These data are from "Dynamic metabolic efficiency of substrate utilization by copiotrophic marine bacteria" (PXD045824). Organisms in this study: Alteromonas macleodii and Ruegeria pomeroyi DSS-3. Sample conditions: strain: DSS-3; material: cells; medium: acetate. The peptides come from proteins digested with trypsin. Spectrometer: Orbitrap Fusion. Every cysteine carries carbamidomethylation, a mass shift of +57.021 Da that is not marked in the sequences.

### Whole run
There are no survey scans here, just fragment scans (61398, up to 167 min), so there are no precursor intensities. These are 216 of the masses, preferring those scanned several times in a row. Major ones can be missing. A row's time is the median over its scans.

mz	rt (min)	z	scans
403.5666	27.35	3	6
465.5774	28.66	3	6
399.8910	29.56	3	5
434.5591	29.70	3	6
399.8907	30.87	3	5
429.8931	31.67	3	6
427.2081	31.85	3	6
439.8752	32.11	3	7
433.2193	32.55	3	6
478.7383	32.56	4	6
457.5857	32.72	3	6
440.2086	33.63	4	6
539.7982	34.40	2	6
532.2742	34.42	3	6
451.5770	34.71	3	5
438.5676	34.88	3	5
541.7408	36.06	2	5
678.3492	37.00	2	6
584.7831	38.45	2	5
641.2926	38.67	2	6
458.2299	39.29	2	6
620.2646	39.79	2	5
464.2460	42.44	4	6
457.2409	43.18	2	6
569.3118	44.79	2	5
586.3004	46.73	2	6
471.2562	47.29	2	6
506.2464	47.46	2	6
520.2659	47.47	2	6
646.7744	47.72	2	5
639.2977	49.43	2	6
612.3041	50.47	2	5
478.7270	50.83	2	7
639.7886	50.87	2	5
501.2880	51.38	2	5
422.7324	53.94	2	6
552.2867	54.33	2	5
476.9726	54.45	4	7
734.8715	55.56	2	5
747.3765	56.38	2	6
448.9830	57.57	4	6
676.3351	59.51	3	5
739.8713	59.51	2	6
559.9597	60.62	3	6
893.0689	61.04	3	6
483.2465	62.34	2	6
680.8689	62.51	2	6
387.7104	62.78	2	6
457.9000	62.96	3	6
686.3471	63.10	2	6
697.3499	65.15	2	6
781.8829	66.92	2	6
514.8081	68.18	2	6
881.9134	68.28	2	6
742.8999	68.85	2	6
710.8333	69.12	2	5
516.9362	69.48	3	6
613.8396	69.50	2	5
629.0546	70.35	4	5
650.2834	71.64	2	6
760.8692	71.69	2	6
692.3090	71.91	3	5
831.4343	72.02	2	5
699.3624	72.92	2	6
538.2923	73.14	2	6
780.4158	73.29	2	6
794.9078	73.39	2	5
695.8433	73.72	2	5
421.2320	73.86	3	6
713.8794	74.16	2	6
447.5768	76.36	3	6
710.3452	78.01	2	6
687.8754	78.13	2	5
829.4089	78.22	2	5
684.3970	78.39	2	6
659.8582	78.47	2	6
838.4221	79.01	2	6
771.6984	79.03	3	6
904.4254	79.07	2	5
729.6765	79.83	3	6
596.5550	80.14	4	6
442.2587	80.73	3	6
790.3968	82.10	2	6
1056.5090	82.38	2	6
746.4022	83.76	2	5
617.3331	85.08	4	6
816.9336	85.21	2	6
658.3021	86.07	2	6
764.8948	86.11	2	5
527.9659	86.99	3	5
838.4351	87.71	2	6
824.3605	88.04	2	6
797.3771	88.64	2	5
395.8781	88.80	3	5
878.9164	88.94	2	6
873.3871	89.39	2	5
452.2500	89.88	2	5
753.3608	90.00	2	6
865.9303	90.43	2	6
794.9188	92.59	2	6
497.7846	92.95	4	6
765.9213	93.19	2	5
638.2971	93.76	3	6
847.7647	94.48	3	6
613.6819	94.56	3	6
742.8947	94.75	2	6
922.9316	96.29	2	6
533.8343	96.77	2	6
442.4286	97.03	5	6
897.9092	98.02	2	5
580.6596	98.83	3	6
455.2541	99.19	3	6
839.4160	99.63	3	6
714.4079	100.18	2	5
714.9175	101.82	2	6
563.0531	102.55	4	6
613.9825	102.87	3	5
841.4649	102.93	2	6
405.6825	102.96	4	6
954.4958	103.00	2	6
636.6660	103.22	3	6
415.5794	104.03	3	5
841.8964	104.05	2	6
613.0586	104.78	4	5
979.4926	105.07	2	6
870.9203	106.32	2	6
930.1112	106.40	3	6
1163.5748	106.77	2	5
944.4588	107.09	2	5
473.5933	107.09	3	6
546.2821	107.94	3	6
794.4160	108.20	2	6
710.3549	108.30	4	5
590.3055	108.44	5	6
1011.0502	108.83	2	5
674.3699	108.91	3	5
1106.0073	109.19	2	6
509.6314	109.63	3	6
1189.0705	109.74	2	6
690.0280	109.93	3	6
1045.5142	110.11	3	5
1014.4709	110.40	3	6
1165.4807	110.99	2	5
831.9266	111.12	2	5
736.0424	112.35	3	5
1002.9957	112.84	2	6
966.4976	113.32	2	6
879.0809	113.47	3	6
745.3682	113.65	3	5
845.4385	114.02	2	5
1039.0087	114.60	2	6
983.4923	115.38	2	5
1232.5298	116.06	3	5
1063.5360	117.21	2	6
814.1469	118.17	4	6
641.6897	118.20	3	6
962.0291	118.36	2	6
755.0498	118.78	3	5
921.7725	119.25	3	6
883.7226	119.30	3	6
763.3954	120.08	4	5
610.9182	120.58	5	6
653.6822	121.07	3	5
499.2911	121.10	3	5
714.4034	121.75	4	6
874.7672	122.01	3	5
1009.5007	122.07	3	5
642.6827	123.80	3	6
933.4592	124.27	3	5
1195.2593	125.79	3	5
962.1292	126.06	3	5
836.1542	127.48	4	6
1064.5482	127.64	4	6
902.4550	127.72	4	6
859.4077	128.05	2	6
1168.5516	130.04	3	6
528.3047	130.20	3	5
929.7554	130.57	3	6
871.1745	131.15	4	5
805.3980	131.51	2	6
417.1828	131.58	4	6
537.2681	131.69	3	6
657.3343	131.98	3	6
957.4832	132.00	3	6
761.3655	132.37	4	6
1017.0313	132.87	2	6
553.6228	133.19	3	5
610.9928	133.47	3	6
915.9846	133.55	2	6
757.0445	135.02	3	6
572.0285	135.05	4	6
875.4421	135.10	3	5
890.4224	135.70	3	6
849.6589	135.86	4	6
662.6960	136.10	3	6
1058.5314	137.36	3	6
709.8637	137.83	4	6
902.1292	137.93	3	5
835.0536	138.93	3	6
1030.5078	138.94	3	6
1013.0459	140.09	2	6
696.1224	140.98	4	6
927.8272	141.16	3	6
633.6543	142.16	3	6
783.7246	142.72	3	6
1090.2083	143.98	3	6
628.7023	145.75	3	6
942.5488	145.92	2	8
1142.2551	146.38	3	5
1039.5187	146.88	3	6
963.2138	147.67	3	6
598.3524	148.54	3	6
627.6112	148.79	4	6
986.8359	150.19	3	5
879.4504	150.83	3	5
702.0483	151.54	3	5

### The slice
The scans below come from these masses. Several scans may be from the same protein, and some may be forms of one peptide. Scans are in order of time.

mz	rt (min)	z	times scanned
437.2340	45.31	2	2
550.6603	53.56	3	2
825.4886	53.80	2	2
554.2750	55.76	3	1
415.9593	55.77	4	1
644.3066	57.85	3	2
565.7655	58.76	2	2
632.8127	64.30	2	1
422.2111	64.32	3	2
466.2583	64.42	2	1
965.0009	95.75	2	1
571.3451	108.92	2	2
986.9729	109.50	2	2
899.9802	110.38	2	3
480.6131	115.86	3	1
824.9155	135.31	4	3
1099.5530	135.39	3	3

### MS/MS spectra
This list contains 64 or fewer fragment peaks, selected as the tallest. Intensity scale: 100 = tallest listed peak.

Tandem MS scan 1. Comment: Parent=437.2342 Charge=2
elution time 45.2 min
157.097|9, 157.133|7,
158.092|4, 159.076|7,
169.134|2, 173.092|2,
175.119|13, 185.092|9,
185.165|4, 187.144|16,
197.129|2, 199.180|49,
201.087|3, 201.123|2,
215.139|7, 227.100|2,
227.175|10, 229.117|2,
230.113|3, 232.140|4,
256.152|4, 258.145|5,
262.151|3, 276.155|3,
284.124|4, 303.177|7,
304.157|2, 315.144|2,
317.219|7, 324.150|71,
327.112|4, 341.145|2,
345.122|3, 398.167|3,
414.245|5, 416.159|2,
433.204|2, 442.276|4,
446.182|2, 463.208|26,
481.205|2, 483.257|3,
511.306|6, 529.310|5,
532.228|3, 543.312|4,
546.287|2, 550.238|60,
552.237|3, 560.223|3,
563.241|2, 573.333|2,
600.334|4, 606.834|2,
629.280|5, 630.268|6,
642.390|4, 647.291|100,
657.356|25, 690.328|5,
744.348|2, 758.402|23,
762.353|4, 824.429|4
Proposed peptide: LLPSCAGR
Reliability: very high
Could also be: none close
From: Phosphoglycerate kinase (pgk, Q5LR94)
Ions assigned: 157.097 [internal PS-CO] | 158.092 [y(1)-NH3] | 175.119 [y(1)] | 185.092 [internal PS] | 199.180 [a(2)] | 227.175 [b(2)] | 232.140 [y(2)] | 303.177 [y(3)] | 315.144 [y(6)-H2O(2+)] | 324.150 [y(6)(2+)] | 327.112 [internal PSC-H2O] | 345.122 [internal PSC] | 416.159 [internal PSCA] | 446.182 [y(4)-NH3] | 463.208 [y(4)] | 532.228 [y(5)-H2O] | 550.238 [y(5)] | 629.280 [y(6)-H2O] | 630.268 [y(6)-NH3] | 647.291 [y(6)]
Further peaks fit a co-eluting peptide: TGALSPVAR [z=2] - 159.076 [b(2)] | 230.113 [b(3)] | 442.276 [y(4)] | 529.310 [y(5)] | 642.390 [y(6)]

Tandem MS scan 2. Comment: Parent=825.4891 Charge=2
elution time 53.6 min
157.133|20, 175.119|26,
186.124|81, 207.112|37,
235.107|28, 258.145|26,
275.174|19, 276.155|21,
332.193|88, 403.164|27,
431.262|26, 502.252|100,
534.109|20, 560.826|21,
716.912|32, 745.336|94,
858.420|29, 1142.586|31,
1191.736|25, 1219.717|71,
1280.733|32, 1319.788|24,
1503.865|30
Proposed peptide: ALGKPERPVTAVVGGAK
Reliability: high
Could also be: none close
From: Phosphoglycerate kinase (pgk, Q5LR94)
Ions assigned: 157.133 [a(2)] | 186.124 [internal GK] | 258.145 [y(3)-NH3] | 275.174 [y(3)] | 332.193 [y(4)] | 431.262 [y(5)] | 560.826 [b(11)(2+)] | 716.912 [b(15)(2+)] | 1219.717 [b(12)] | 1280.733 [y(13)] | 1503.865 [b(16)]

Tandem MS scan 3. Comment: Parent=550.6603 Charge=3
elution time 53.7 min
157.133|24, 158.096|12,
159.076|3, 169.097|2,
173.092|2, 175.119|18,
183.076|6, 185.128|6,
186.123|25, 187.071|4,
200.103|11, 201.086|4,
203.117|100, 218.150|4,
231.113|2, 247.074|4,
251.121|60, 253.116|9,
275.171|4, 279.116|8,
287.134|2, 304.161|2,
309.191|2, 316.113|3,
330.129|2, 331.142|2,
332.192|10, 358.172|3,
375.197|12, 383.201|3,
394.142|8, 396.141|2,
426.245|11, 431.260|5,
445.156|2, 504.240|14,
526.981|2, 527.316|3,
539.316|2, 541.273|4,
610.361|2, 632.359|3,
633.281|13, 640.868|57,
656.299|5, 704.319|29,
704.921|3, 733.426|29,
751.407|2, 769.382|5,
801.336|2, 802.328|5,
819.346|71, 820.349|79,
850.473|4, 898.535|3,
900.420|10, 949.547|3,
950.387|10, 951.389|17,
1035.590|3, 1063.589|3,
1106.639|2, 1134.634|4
The same neutral mass as scan 2, in a different charge state and at about the same time. The peaks in common include that scan's y(3), y(4) and y(5).
Proposed peptide: ALGKPERPVTAVVGGAK
Reliability: very high
Could also be: none close
From: Phosphoglycerate kinase (pgk, Q5LR94)
Ions assigned: 157.133 [a(2)] | 185.128 [b(2)] | 218.150 [y(2)] | 275.171 [y(3)] | 332.192 [y(4)] | 431.260 [y(5)] | 526.981 [y(16)(3+)] | 527.316 [y(16)(3+)+i] | 610.361 [b(12)(2+)] | 632.359 [y(13)-NH3(2+)] | 640.868 [y(13)(2+)] | 704.921 [y(14)(2+)] | 733.426 [y(15)(2+)] | 898.535 [y(10)]
Further peaks fit a co-eluting peptide: FMDAEEAER [z=2] - 175.119 [y(1)] | 279.116 [b(2)] | 304.161 [y(2)] | 375.197 [y(3)] | 394.142 [b(3)] | 504.240 [y(4)] | 633.281 [y(5)] | 704.319 [y(6)] | 819.346 [y(7)] | 950.387 [y(8)]

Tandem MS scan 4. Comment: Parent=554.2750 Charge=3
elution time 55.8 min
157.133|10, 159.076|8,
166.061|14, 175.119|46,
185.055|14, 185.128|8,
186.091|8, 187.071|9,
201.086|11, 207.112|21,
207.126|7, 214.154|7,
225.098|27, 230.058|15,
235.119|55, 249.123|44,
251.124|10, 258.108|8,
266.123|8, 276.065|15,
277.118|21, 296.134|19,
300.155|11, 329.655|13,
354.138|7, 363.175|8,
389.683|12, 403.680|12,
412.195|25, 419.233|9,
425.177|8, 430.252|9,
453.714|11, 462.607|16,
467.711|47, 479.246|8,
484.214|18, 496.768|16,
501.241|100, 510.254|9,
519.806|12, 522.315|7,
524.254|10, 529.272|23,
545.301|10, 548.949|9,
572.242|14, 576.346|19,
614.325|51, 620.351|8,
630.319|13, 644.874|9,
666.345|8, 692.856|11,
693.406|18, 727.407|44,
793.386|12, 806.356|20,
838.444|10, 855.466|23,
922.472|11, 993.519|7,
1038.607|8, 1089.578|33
Proposed peptide: FESHAPHQILPNDR
Reliability: very high
Could also be: none close
From: Phosphoglycerate kinase (pgk, Q5LR94)
Ions assigned: 175.119 [y(1)] | 225.098 [internal SH] | 235.119 [internal PH] | 249.123 [a(2)] | 251.124 [y(4)(2+)] | 266.123 [internal HQ] | 277.118 [b(2)] | 296.134 [internal SHA] | 354.138 [internal ESH] | 363.175 [internal PHQ] | 403.680 [b(7)(2+)] | 419.233 [y(7)-H2O(2+)] | 425.177 [internal ESHA] | 467.711 [b(8)(2+)] | 484.214 [y(4)-NH3] | 496.768 [y(8)(2+)] | 501.241 [y(4)] | 524.254 [b(9)(2+)] | 572.242 [b(5)] | 614.325 [y(5)] | 692.856 [y(12)(2+)] | 727.407 [y(6)] | 806.356 [b(7)] | 838.444 [y(7)-NH3] | 855.466 [y(7)] | 1089.578 [y(9)]

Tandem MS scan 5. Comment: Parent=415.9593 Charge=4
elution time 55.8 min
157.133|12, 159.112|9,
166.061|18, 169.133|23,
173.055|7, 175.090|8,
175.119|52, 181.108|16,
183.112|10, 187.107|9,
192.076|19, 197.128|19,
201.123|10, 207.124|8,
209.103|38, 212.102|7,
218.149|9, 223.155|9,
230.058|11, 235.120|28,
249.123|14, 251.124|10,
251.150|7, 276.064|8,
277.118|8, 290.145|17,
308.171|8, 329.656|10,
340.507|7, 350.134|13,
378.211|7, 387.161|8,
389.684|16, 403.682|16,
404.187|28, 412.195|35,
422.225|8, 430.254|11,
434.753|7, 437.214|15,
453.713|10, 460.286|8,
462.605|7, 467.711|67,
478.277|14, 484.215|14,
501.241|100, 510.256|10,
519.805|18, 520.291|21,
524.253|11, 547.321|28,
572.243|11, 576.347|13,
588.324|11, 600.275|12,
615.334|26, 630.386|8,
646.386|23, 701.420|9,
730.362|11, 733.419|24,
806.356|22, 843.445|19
Same neutral mass as scan 4, at another charge and at about the same time. Shared peaks include that scan's b(5), b(7), b(7)(2+), b(8)(2+), b(9)(2+), y(1), y(4) and y(4)(2+).
Proposed peptide: FESHAPHQILPNDR
Reliability: very high
Could also be: none close
From: Phosphoglycerate kinase (pgk, Q5LR94)
Ions assigned: 175.119 [y(1)] | 249.123 [a(2)] | 251.124 [y(4)(2+)] | 277.118 [b(2)] | 290.145 [y(2)] | 387.161 [y(3)-NH3] | 403.682 [b(7)(2+)] | 404.187 [y(3)] | 467.711 [b(8)(2+)] | 484.215 [y(4)-NH3] | 501.241 [y(4)] | 524.253 [b(9)(2+)] | 572.243 [b(5)] | 806.356 [b(7)]

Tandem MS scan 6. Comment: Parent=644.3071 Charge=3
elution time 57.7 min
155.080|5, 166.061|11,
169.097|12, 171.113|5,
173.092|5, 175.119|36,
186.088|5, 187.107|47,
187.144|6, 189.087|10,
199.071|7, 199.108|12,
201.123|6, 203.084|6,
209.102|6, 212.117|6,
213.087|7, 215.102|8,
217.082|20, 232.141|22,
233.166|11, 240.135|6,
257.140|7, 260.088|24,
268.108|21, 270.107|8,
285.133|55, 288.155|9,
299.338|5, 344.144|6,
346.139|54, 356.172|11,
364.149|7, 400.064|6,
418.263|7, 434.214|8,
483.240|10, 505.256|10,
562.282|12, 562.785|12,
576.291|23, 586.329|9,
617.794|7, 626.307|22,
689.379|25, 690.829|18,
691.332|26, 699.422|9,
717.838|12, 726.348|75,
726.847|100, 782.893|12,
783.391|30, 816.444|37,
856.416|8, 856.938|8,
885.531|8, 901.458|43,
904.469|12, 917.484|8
Proposed peptide: FHASETKNDPDLAAGMAR
Reliability: high
Could also be: none close
From: Phosphoglycerate kinase (pgk, Q5LR94)
Ions assigned: 175.119 [y(1)] | 209.102 [y(4)-NH3(2+)] | 257.140 [a(2)] | 285.133 [b(2)] | 356.172 [b(3)] | 434.214 [y(4)] | 505.256 [y(5)] | 576.291 [y(6)] | 689.379 [y(7)] | 783.391 [b(7)-H2O] | 901.458 [y(9)]

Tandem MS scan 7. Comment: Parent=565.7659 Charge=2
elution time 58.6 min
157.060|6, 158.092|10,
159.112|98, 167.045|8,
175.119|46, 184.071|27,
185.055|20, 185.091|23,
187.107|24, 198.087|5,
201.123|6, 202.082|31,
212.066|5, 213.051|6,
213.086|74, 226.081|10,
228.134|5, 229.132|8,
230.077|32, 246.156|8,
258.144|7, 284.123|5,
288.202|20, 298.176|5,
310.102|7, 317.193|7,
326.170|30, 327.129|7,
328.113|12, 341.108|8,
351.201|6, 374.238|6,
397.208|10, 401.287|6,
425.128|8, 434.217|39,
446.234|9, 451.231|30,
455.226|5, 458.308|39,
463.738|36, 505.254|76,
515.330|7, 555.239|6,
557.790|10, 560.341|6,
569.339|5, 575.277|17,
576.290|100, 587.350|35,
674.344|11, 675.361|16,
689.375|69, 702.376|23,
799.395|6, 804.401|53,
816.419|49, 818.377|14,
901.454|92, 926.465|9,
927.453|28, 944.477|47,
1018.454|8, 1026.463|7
Compared with scan 6, the neutral mass is about 800.38 Da lighter. Recurring here: scan 6's y(1), y(4), y(5), y(6), y(7) and y(9).
Proposed peptide: NDPDLAAGMAR
Reliability: very high
Could also be: none close
From: Phosphoglycerate kinase (pgk, Q5LR94)
Ions assigned: 158.092 [y(1)-NH3] | 175.119 [y(1)] | 185.091 [internal DP-CO] | 202.082 [a(2)] | 212.066 [b(2)-H2O] | 213.051 [b(2)-NH3] | 213.086 [internal DP] | 229.132 [y(2)-NH3] | 230.077 [b(2)] | 246.156 [y(2)] | 310.102 [b(3)-NH3] | 326.170 [internal PDL] | 327.129 [b(3)] | 328.113 [internal DPD] | 397.208 [internal PDLA] | 425.128 [b(4)-NH3] | 434.217 [y(4)] | 451.231 [y(9)(2+)] | 505.254 [y(5)] | 555.239 [b(5)] | 576.290 [y(6)] | 689.375 [y(7)] | 804.401 [y(8)] | 901.454 [y(9)]

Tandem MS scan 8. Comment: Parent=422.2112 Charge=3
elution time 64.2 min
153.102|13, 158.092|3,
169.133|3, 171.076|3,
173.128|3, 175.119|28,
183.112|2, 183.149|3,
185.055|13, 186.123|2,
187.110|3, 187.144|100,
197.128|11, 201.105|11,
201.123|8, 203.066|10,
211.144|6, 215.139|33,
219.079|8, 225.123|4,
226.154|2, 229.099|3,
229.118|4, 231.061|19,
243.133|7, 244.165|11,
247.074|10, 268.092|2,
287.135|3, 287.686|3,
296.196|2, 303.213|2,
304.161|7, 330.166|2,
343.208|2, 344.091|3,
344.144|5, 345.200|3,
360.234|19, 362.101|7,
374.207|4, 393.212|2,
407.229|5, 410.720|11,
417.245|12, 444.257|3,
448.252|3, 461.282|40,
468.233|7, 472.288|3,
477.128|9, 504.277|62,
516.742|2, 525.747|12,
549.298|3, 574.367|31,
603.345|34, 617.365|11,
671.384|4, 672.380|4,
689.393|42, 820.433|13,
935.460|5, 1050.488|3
Proposed peptide: TLDDMDLTGKR
Reliability: very high
Could also be: none close
From: Phosphoglycerate kinase (pgk, Q5LR94)
Ions assigned: 158.092 [y(1)-NH3] | 175.119 [y(1)] | 186.123 [internal GK] | 187.144 [a(2)] | 197.128 [b(2)-H2O] | 201.123 [internal LD-CO] | 203.066 [internal DD-CO] | 215.139 [b(2)] | 219.079 [internal DM-CO] | 229.118 [internal LD] | 231.061 [internal DD] | 247.074 [internal DM] | 287.686 [y(5)(2+)] | 303.213 [y(2)] | 330.166 [b(3)] | 343.208 [y(3)-NH3] | 344.144 [internal LDD] | 345.200 [y(6)(2+)] | 360.234 [y(3)] | 362.101 [internal DDM] | 410.720 [y(7)(2+)] | 444.257 [y(4)-NH3] | 461.282 [y(4)] | 468.233 [y(8)(2+)] | 477.128 [internal DDMD] | 516.742 [y(9)-H2O(2+)] | 525.747 [y(9)(2+)] | 574.367 [y(5)] | 671.384 [y(6)-H2O] | 689.393 [y(6)] | 820.433 [y(7)] | 935.460 [y(8)] | 1050.488 [y(9)]

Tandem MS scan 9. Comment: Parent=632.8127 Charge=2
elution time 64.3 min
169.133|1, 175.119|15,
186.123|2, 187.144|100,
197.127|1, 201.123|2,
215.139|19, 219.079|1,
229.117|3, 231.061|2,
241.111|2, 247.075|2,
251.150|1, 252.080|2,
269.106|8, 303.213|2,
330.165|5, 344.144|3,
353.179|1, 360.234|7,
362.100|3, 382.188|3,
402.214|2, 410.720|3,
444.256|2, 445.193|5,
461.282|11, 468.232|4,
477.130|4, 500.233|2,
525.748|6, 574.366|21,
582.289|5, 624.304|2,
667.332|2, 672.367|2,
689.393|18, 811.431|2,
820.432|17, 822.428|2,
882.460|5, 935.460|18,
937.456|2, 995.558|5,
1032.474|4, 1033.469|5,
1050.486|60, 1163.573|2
The same neutral mass as scan 8, at another charge and at about the same time. Shared peaks include scan 8's y(5), y(6), y(7), y(7)(2+), y(8), y(8)(2+), y(9) and y(9)(2+).
Proposed peptide: TLDDMDLTGKR
Reliability: very high
Could also be: none close
From: Phosphoglycerate kinase (pgk, Q5LR94)
Ions assigned: 175.119 [y(1)] | 186.123 [internal GK] | 187.144 [a(2)] | 197.127 [b(2)-H2O] | 201.123 [internal LD-CO] | 215.139 [b(2)] | 219.079 [internal DM-CO] | 229.117 [internal LD] | 231.061 [internal DD] | 247.075 [internal DM] | 303.213 [y(2)] | 330.165 [b(3)] | 344.144 [internal LDD] | 360.234 [y(3)] | 362.100 [internal DDM] | 410.720 [y(7)(2+)] | 444.256 [y(4)-NH3] | 445.193 [b(4)] | 461.282 [y(4)] | 468.232 [y(8)(2+)] | 477.130 [internal DDMD] | 525.748 [y(9)(2+)] | 574.366 [y(5)] | 582.289 [y(10)(2+)] | 624.304 [p-NH3(2+)] | 672.367 [y(6)-NH3] | 689.393 [y(6)] | 820.432 [y(7)] | 935.460 [y(8)] | 1032.474 [y(9)-H2O] | 1033.469 [y(9)-NH3] | 1050.486 [y(9)] | 1163.573 [y(10)]

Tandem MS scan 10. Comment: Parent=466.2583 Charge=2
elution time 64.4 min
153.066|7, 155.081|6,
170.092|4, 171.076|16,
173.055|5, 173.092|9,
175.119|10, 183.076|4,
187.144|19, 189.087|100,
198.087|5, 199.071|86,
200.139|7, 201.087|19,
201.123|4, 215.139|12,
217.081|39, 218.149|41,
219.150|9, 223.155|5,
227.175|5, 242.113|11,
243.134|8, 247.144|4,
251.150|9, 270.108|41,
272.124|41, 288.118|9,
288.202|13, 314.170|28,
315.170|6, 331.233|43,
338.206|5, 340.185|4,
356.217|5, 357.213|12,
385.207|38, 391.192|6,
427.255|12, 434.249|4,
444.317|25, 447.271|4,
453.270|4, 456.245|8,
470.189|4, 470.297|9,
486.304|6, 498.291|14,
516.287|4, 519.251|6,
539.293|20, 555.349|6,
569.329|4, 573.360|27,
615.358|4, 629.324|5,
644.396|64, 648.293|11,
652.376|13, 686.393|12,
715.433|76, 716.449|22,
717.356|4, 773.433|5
Proposed peptide: DTAAEILAK
Reliability: very high
Could also be: none close
From: Phosphoglycerate kinase (pgk, Q5LR94)
Ions assigned: 155.081 [internal TA-H2O] | 173.092 [internal TA] | 183.076 [internal AE-H2O] | 189.087 [a(2)] | 199.071 [b(2)-H2O] | 200.139 [y(2)-H2O] | 201.087 [internal AE] | 201.123 [y(2)-NH3] | 215.139 [internal EI-CO] | 217.081 [b(2)] | 218.149 [y(2)] | 227.175 [internal IL] | 243.134 [internal EI] | 270.108 [b(3)-H2O] | 272.124 [internal AAE] | 288.118 [b(3)] | 314.170 [internal AEI] | 331.233 [y(3)] | 338.206 [internal EIL-H2O] | 356.217 [internal EIL] | 385.207 [internal AAEI] | 427.255 [internal AEIL] | 444.317 [y(4)] | 470.189 [b(5)-H2O] | 555.349 [y(5)-H2O] | 573.360 [y(5)] | 644.396 [y(6)] | 715.433 [y(7)]

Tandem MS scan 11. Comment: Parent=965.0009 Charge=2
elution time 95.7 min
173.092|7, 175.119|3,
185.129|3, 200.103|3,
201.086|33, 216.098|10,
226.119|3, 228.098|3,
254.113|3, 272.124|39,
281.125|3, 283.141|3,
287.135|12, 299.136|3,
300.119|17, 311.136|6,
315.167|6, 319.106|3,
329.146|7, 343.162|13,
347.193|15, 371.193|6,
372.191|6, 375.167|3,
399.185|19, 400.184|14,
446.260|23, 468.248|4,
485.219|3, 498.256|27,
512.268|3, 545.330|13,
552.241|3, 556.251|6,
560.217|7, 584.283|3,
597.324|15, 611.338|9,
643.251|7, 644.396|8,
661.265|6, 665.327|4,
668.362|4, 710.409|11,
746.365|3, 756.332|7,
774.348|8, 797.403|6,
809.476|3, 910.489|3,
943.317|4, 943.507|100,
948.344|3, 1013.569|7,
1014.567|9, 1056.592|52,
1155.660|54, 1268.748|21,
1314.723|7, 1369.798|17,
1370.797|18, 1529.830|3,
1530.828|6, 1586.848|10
Proposed peptide: AEAAGCTIVLPSDVVVAEK
Reliability: very high
Could also be: none close
From: Phosphoglycerate kinase (pgk, Q5LR94)
Ions assigned: 173.092 [a(2)] | 200.103 [internal AAG] | 201.086 [b(2)] | 254.113 [b(3)-H2O] | 272.124 [b(3)] | 300.119 [internal PSD] | 315.167 [a(4)] | 319.106 [internal GCT] | 329.146 [internal EAAG] | 343.162 [b(4)] | 347.193 [y(3)] | 372.191 [a(5)] | 399.185 [internal PSDV] | 400.184 [b(5)] | 446.260 [y(4)] | 498.256 [internal PSDVV] | 545.330 [y(5)] | 560.217 [b(6)] | 597.324 [internal PSDVVV] | 643.251 [b(7)-H2O] | 644.396 [y(6)] | 661.265 [b(7)] | 756.332 [b(8)-H2O] | 774.348 [b(8)] | 943.507 [y(9)] | 1056.592 [y(10)] | 1155.660 [y(11)] | 1268.748 [y(12)] | 1369.798 [y(13)] | 1370.797 [y(13)+i] | 1529.830 [y(14)] | 1586.848 [y(15)]

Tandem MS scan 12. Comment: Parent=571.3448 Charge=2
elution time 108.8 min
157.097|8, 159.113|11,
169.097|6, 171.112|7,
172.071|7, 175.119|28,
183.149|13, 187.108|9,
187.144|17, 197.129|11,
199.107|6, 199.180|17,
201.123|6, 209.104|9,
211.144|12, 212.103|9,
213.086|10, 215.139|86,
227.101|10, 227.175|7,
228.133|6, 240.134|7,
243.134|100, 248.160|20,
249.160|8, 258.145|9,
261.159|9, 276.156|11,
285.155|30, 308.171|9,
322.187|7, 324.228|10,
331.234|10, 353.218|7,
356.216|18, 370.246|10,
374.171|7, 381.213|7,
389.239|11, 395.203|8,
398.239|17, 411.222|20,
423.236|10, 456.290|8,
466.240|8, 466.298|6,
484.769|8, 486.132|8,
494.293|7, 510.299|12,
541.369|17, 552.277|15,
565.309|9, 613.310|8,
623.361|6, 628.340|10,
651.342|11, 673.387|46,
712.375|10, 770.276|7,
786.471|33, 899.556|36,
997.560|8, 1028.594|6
Proposed peptide: LELLGNLIEK
Reliability: very high
Could also be: none close
From: Phosphoglycerate kinase (pgk, Q5LR94)
Ions assigned: 215.139 [a(2)] | 243.134 [b(2)] | 258.145 [y(2)-H2O] | 276.156 [y(2)] | 285.155 [internal LGN] | 356.216 [b(3)] | 389.239 [y(3)] | 398.239 [internal LLGN] | 673.387 [y(6)] | 786.471 [y(7)] | 899.556 [y(8)] | 1028.594 [y(9)]

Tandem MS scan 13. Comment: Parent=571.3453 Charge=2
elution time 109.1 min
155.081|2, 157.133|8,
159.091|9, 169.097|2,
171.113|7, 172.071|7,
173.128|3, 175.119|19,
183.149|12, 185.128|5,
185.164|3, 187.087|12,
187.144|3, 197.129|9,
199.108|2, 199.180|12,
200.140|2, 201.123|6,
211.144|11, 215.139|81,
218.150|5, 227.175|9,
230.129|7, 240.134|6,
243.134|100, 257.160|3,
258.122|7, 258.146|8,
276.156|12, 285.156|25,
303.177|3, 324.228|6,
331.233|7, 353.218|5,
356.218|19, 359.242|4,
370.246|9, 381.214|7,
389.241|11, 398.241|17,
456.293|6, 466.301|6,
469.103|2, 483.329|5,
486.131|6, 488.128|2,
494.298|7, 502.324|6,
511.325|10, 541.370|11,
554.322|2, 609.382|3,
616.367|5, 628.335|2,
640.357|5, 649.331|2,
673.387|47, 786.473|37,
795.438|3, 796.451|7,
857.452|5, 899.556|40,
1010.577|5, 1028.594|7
Same precursor as scan 12 and at about the same time. Shared peaks include that scan's b(2), b(3), y(2), y(3), y(6), y(7), y(8) and y(9).
Proposed peptide: LELLGNLIEK
Reliability: very high
Could also be: none close
From: Phosphoglycerate kinase (pgk, Q5LR94)
Ions assigned: 171.113 [internal LG] | 172.071 [internal GN] | 199.180 [internal LL-CO] | 215.139 [a(2)] | 227.175 [internal LL] | 243.134 [b(2)] | 258.146 [y(2)-H2O] | 276.156 [y(2)] | 285.156 [internal LGN] | 356.218 [b(3)] | 389.241 [y(3)] | 398.241 [internal LLGN] | 502.324 [y(4)] | 616.367 [y(5)] | 673.387 [y(6)] | 786.473 [y(7)] | 899.556 [y(8)] | 1028.594 [y(9)]

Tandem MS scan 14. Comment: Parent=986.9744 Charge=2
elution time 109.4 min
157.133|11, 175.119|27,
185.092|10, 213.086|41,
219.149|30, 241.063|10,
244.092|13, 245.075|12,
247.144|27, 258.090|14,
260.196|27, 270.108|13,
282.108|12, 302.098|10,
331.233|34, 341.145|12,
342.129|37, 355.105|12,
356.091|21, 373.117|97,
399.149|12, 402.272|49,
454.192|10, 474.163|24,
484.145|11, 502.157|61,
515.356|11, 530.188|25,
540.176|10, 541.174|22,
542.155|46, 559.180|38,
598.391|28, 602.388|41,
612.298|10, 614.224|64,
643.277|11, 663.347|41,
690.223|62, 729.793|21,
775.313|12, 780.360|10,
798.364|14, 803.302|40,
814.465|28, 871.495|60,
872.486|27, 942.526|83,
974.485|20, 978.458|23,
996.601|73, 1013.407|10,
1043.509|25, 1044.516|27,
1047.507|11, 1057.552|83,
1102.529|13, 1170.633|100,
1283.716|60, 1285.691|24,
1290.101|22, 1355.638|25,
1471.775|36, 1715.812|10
Proposed peptide: CPDEGMILDAGPDSLAAIK
Reliability: very high
Could also be: none close
From: Phosphoglycerate kinase (pgk, Q5LR94)
Ions assigned: 185.092 [internal PD-CO] | 213.086 [internal PD] | 244.092 [internal DAG] | 245.075 [internal DE] | 258.090 [b(2)] | 260.196 [y(2)] | 270.108 [internal GPD] | 302.098 [internal DEG] | 331.233 [y(3)] | 341.145 [internal DAGP] | 342.129 [internal PDE] | 355.105 [b(3)-H2O] | 373.117 [b(3)] | 399.149 [internal PDEG] | 402.272 [y(4)] | 474.163 [a(4)] | 484.145 [b(4)-H2O] | 502.157 [b(4)] | 515.356 [y(5)] | 530.188 [internal PDEGM] | 541.174 [b(5)-H2O] | 559.180 [b(5)] | 602.388 [y(6)] | 643.277 [internal PDEGMI] | 690.223 [b(6)] | 775.313 [a(7)] | 803.302 [b(7)] | 814.465 [y(8)] | 871.495 [y(9)] | 942.526 [y(10)] | 978.458 [p-NH3(2+)] | 1013.407 [b(9)-H2O] | 1057.552 [y(11)] | 1170.633 [y(12)] | 1283.716 [y(13)] | 1471.775 [y(15)]

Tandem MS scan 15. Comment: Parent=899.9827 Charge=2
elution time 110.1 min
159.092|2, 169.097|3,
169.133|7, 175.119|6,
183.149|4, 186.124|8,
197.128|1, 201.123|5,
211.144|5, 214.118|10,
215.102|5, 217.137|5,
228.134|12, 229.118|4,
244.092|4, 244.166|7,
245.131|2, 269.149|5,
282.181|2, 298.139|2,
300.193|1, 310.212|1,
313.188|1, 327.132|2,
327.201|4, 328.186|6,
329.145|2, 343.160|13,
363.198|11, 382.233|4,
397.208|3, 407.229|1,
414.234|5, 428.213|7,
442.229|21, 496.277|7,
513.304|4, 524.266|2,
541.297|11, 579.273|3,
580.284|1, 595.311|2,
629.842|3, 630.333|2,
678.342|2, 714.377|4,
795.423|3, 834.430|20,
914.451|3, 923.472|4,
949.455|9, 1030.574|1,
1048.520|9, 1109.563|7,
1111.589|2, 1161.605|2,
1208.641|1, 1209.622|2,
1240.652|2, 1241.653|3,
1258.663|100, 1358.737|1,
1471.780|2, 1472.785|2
Proposed peptide: VDINVPIVDGVVTDSTR
Reliability: very high
Could also be: none close
From: Phosphoglycerate kinase (pgk, Q5LR94)
Ions assigned: 169.133 [internal VP-CO] | 175.119 [y(1)] | 183.149 [internal PI-CO] | 186.124 [internal NV-CO] | 197.128 [internal VP] | 201.123 [internal VT] | 211.144 [internal PI] | 214.118 [internal NV] | 215.102 [b(2)] | 228.134 [internal IN] | 229.118 [internal DI] | 300.193 [a(3)] | 310.212 [internal VPI] | 327.201 [internal INV] | 328.186 [b(3)] | 343.160 [internal DIN] | 363.198 [y(3)] | 414.234 [a(4)] | 442.229 [b(4)] | 513.304 [a(5)] | 524.266 [b(5)-NH3] | 541.297 [b(5)] | 579.273 [y(5)] | 678.342 [y(6)] | 834.430 [y(8)] | 949.455 [y(9)] | 1048.520 [y(10)] | 1161.605 [y(11)] | 1240.652 [y(12)-H2O] | 1258.663 [y(12)] | 1471.780 [y(14)] | 1472.785 [y(14)+i]

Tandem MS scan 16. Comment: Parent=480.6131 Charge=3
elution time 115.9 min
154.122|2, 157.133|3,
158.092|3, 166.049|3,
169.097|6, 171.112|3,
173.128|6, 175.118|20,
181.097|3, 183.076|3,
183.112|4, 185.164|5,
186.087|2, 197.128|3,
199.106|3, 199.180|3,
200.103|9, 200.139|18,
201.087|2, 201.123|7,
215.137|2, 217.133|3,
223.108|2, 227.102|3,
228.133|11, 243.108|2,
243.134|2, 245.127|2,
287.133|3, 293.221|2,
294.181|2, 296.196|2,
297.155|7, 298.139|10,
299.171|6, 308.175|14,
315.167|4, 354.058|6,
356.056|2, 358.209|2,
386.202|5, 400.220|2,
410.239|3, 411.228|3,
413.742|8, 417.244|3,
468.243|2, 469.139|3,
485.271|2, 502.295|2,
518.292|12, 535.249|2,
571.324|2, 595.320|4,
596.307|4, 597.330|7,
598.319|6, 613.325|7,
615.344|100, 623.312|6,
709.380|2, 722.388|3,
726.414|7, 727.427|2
Proposed peptide: NLSLGQLVPTLER
Reliability: very high
Could also be: none close
From: Phosphoglycerate kinase (pgk, Q5LR94)
Ions assigned: 158.092 [y(1)-NH3] | 171.112 [internal LG] | 173.128 [internal LS-CO] | 175.118 [y(1)] | 181.097 [internal PT-H2O] | 183.112 [internal LS-H2O] | 186.087 [internal GQ] | 197.128 [internal VP] | 199.106 [internal PT] | 200.139 [a(2)] | 201.123 [internal LS] | 215.137 [internal TL] | 228.133 [b(2)] | 243.134 [internal LE] | 287.133 [y(2)-NH3] | 297.155 [b(3)-H2O] | 298.139 [b(3)-NH3] | 299.171 [y(5)-H2O(2+)] | 308.175 [y(5)(2+)] | 315.167 [b(3)] | 386.202 [internal SLGQ] | 400.220 [y(3)-NH3] | 410.239 [b(4)-H2O] | 411.228 [b(4)-NH3] | 417.244 [y(3)] | 468.243 [b(5)-NH3] | 485.271 [b(5)] | 518.292 [y(4)] | 595.320 [b(6)-H2O] | 596.307 [b(6)-NH3] | 597.330 [y(5)-H2O] | 598.319 [y(5)-NH3] | 613.325 [b(6)] | 615.344 [y(5)] | 709.380 [b(7)-NH3] | 726.414 [b(7)]

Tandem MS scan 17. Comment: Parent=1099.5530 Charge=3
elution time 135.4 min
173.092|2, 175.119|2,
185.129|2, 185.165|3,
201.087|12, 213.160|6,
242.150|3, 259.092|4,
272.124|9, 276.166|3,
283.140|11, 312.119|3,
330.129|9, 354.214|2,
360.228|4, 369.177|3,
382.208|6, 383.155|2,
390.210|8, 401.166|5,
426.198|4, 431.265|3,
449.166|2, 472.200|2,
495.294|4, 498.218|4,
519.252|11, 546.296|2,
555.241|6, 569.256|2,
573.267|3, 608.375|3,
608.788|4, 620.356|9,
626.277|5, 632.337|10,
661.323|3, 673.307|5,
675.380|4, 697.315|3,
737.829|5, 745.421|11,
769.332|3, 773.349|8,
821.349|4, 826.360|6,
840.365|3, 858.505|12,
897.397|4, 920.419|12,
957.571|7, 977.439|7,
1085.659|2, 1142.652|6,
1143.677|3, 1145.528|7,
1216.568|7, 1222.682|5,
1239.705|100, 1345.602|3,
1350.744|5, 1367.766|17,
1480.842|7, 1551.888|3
Proposed peptide: VLFADDCVGPAAEEAAEALQPGQVLLLENTR
Reliability: very high
Could also be: none close
From: Phosphoglycerate kinase (pgk, Q5LR94)
Ions assigned: 173.092 [internal AE-CO] | 175.119 [y(1)] | 185.129 [internal AL] | 185.165 [a(2)] | 201.087 [internal AE] | 213.160 [b(2)] | 242.150 [internal LQ] | 259.092 [internal EE] | 272.124 [internal AAE] | 276.166 [y(2)] | 283.140 [internal QPG] | 312.119 [internal AEE-H2O] | 330.129 [internal AEE] | 360.228 [b(3)] | 369.177 [internal PAAE] | 382.208 [internal PGQV] | 390.210 [y(3)] | 401.166 [internal AAEE] | 431.265 [b(4)] | 449.166 [internal FADD] | 495.294 [internal PGQVL] | 498.218 [internal PAAEE] | 519.252 [y(4)] | 546.296 [b(5)] | 569.256 [internal PAAEEA] | 608.375 [internal PGQVLL] | 620.356 [y(11)(2+)] | 632.337 [y(5)] | 661.323 [b(6)] | 675.380 [y(12)-H2O(2+)] | 745.421 [y(6)] | 821.349 [b(7)] | 858.505 [y(7)] | 920.419 [b(8)] | 957.571 [y(8)] | 977.439 [b(9)] | 1142.652 [y(10)] | 1145.528 [b(11)] | 1216.568 [b(12)] | 1222.682 [y(11)-NH3] | 1239.705 [y(11)] | 1345.602 [b(13)] | 1350.744 [y(12)-NH3] | 1367.766 [y(12)] | 1480.842 [y(13)] | 1551.888 [y(14)]

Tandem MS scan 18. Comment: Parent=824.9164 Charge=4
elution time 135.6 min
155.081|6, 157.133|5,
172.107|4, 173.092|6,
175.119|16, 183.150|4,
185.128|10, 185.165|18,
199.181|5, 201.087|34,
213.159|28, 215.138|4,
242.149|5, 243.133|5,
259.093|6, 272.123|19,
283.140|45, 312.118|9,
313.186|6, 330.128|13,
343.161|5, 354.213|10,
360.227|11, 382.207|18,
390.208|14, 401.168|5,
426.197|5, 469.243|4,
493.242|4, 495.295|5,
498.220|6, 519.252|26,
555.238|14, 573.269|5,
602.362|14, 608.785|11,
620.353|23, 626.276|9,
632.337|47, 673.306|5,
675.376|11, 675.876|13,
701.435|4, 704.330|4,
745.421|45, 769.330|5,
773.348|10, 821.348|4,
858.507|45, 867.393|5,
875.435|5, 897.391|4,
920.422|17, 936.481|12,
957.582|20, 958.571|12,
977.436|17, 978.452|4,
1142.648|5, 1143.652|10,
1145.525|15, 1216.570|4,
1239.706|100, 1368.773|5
The same neutral mass as scan 17, in a different charge state and at about the same time. Shared peaks include scan 17's y(4), y(5), y(6), y(7), y(8), y(10), y(11) and y(11)(2+).
Proposed peptide: VLFADDCVGPAAEEAAEALQPGQVLLLENTR
Reliability: very high
Could also be: none close
From: Phosphoglycerate kinase (pgk, Q5LR94)
Ions assigned: 155.081 [internal GP] | 157.133 [internal AL-CO] | 173.092 [internal AE-CO] | 175.119 [y(1)] | 185.128 [internal AL] | 185.165 [a(2)] | 201.087 [internal AE] | 213.159 [b(2)] | 215.138 [internal LE-CO] | 242.149 [internal LQ] | 243.133 [internal LE] | 259.093 [internal EE] | 272.123 [internal AAE] | 283.140 [internal QPG] | 312.118 [internal AEE-H2O] | 313.186 [internal ALQ] | 330.128 [internal AEE] | 343.161 [internal AAEA] | 360.227 [b(3)] | 382.207 [internal PGQV] | 390.208 [y(3)] | 401.168 [internal AAEE] | 495.295 [internal PGQVL] | 498.220 [internal PAAEE] | 519.252 [y(4)] | 620.353 [y(11)(2+)] | 632.337 [y(5)] | 675.376 [y(12)-H2O(2+)] | 675.876 [y(12)-NH3(2+)] | 745.421 [y(6)] | 821.348 [b(7)] | 858.507 [y(7)] | 920.422 [b(8)] | 957.582 [y(8)] | 977.436 [b(9)] | 1142.648 [y(10)] | 1145.525 [b(11)] | 1216.570 [b(12)] | 1239.706 [y(11)]

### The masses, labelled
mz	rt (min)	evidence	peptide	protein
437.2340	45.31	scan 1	LLPSCAGR	pgk
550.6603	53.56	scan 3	ALGKPERPVTAVVGGAK	pgk
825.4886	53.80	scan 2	ALGKPERPVTAVVGGAK	pgk
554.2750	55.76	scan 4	FESHAPHQILPNDR	pgk
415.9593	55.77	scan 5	FESHAPHQILPNDR	pgk
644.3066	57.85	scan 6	FHASETKNDPDLAAGMAR	pgk
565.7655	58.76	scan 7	NDPDLAAGMAR	pgk
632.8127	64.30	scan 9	TLDDMDLTGKR	pgk
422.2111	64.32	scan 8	TLDDMDLTGKR	pgk
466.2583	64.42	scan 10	DTAAEILAK	pgk
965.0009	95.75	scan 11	AEAAGCTIVLPSDVVVAEK	pgk
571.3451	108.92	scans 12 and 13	LELLGNLIEK	pgk
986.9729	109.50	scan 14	CPDEGMILDAGPDSLAAIK	pgk
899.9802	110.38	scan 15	VDINVPIVDGVVTDSTR	pgk
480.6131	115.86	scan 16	NLSLGQLVPTLER	pgk
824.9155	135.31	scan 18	VLFADDCVGPAAEEAAEALQPGQVLLLENTR	pgk
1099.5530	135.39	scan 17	VLFADDCVGPAAEEAAEALQPGQVLLLENTR	pgk

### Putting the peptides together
- Scans 1, 2, 3, 4, 5, 6, 7, 8, 9, 10, 11, 12, 13, 14, 15, 16, 17 and 18: 13 peptides of Phosphoglycerate kinase (pgk, Q5LR94). These scans cover residues 5-15, 20-36, 70-82, 88-136, 162-169, 181-197, 202-211 and 244-304 of its 398 residues.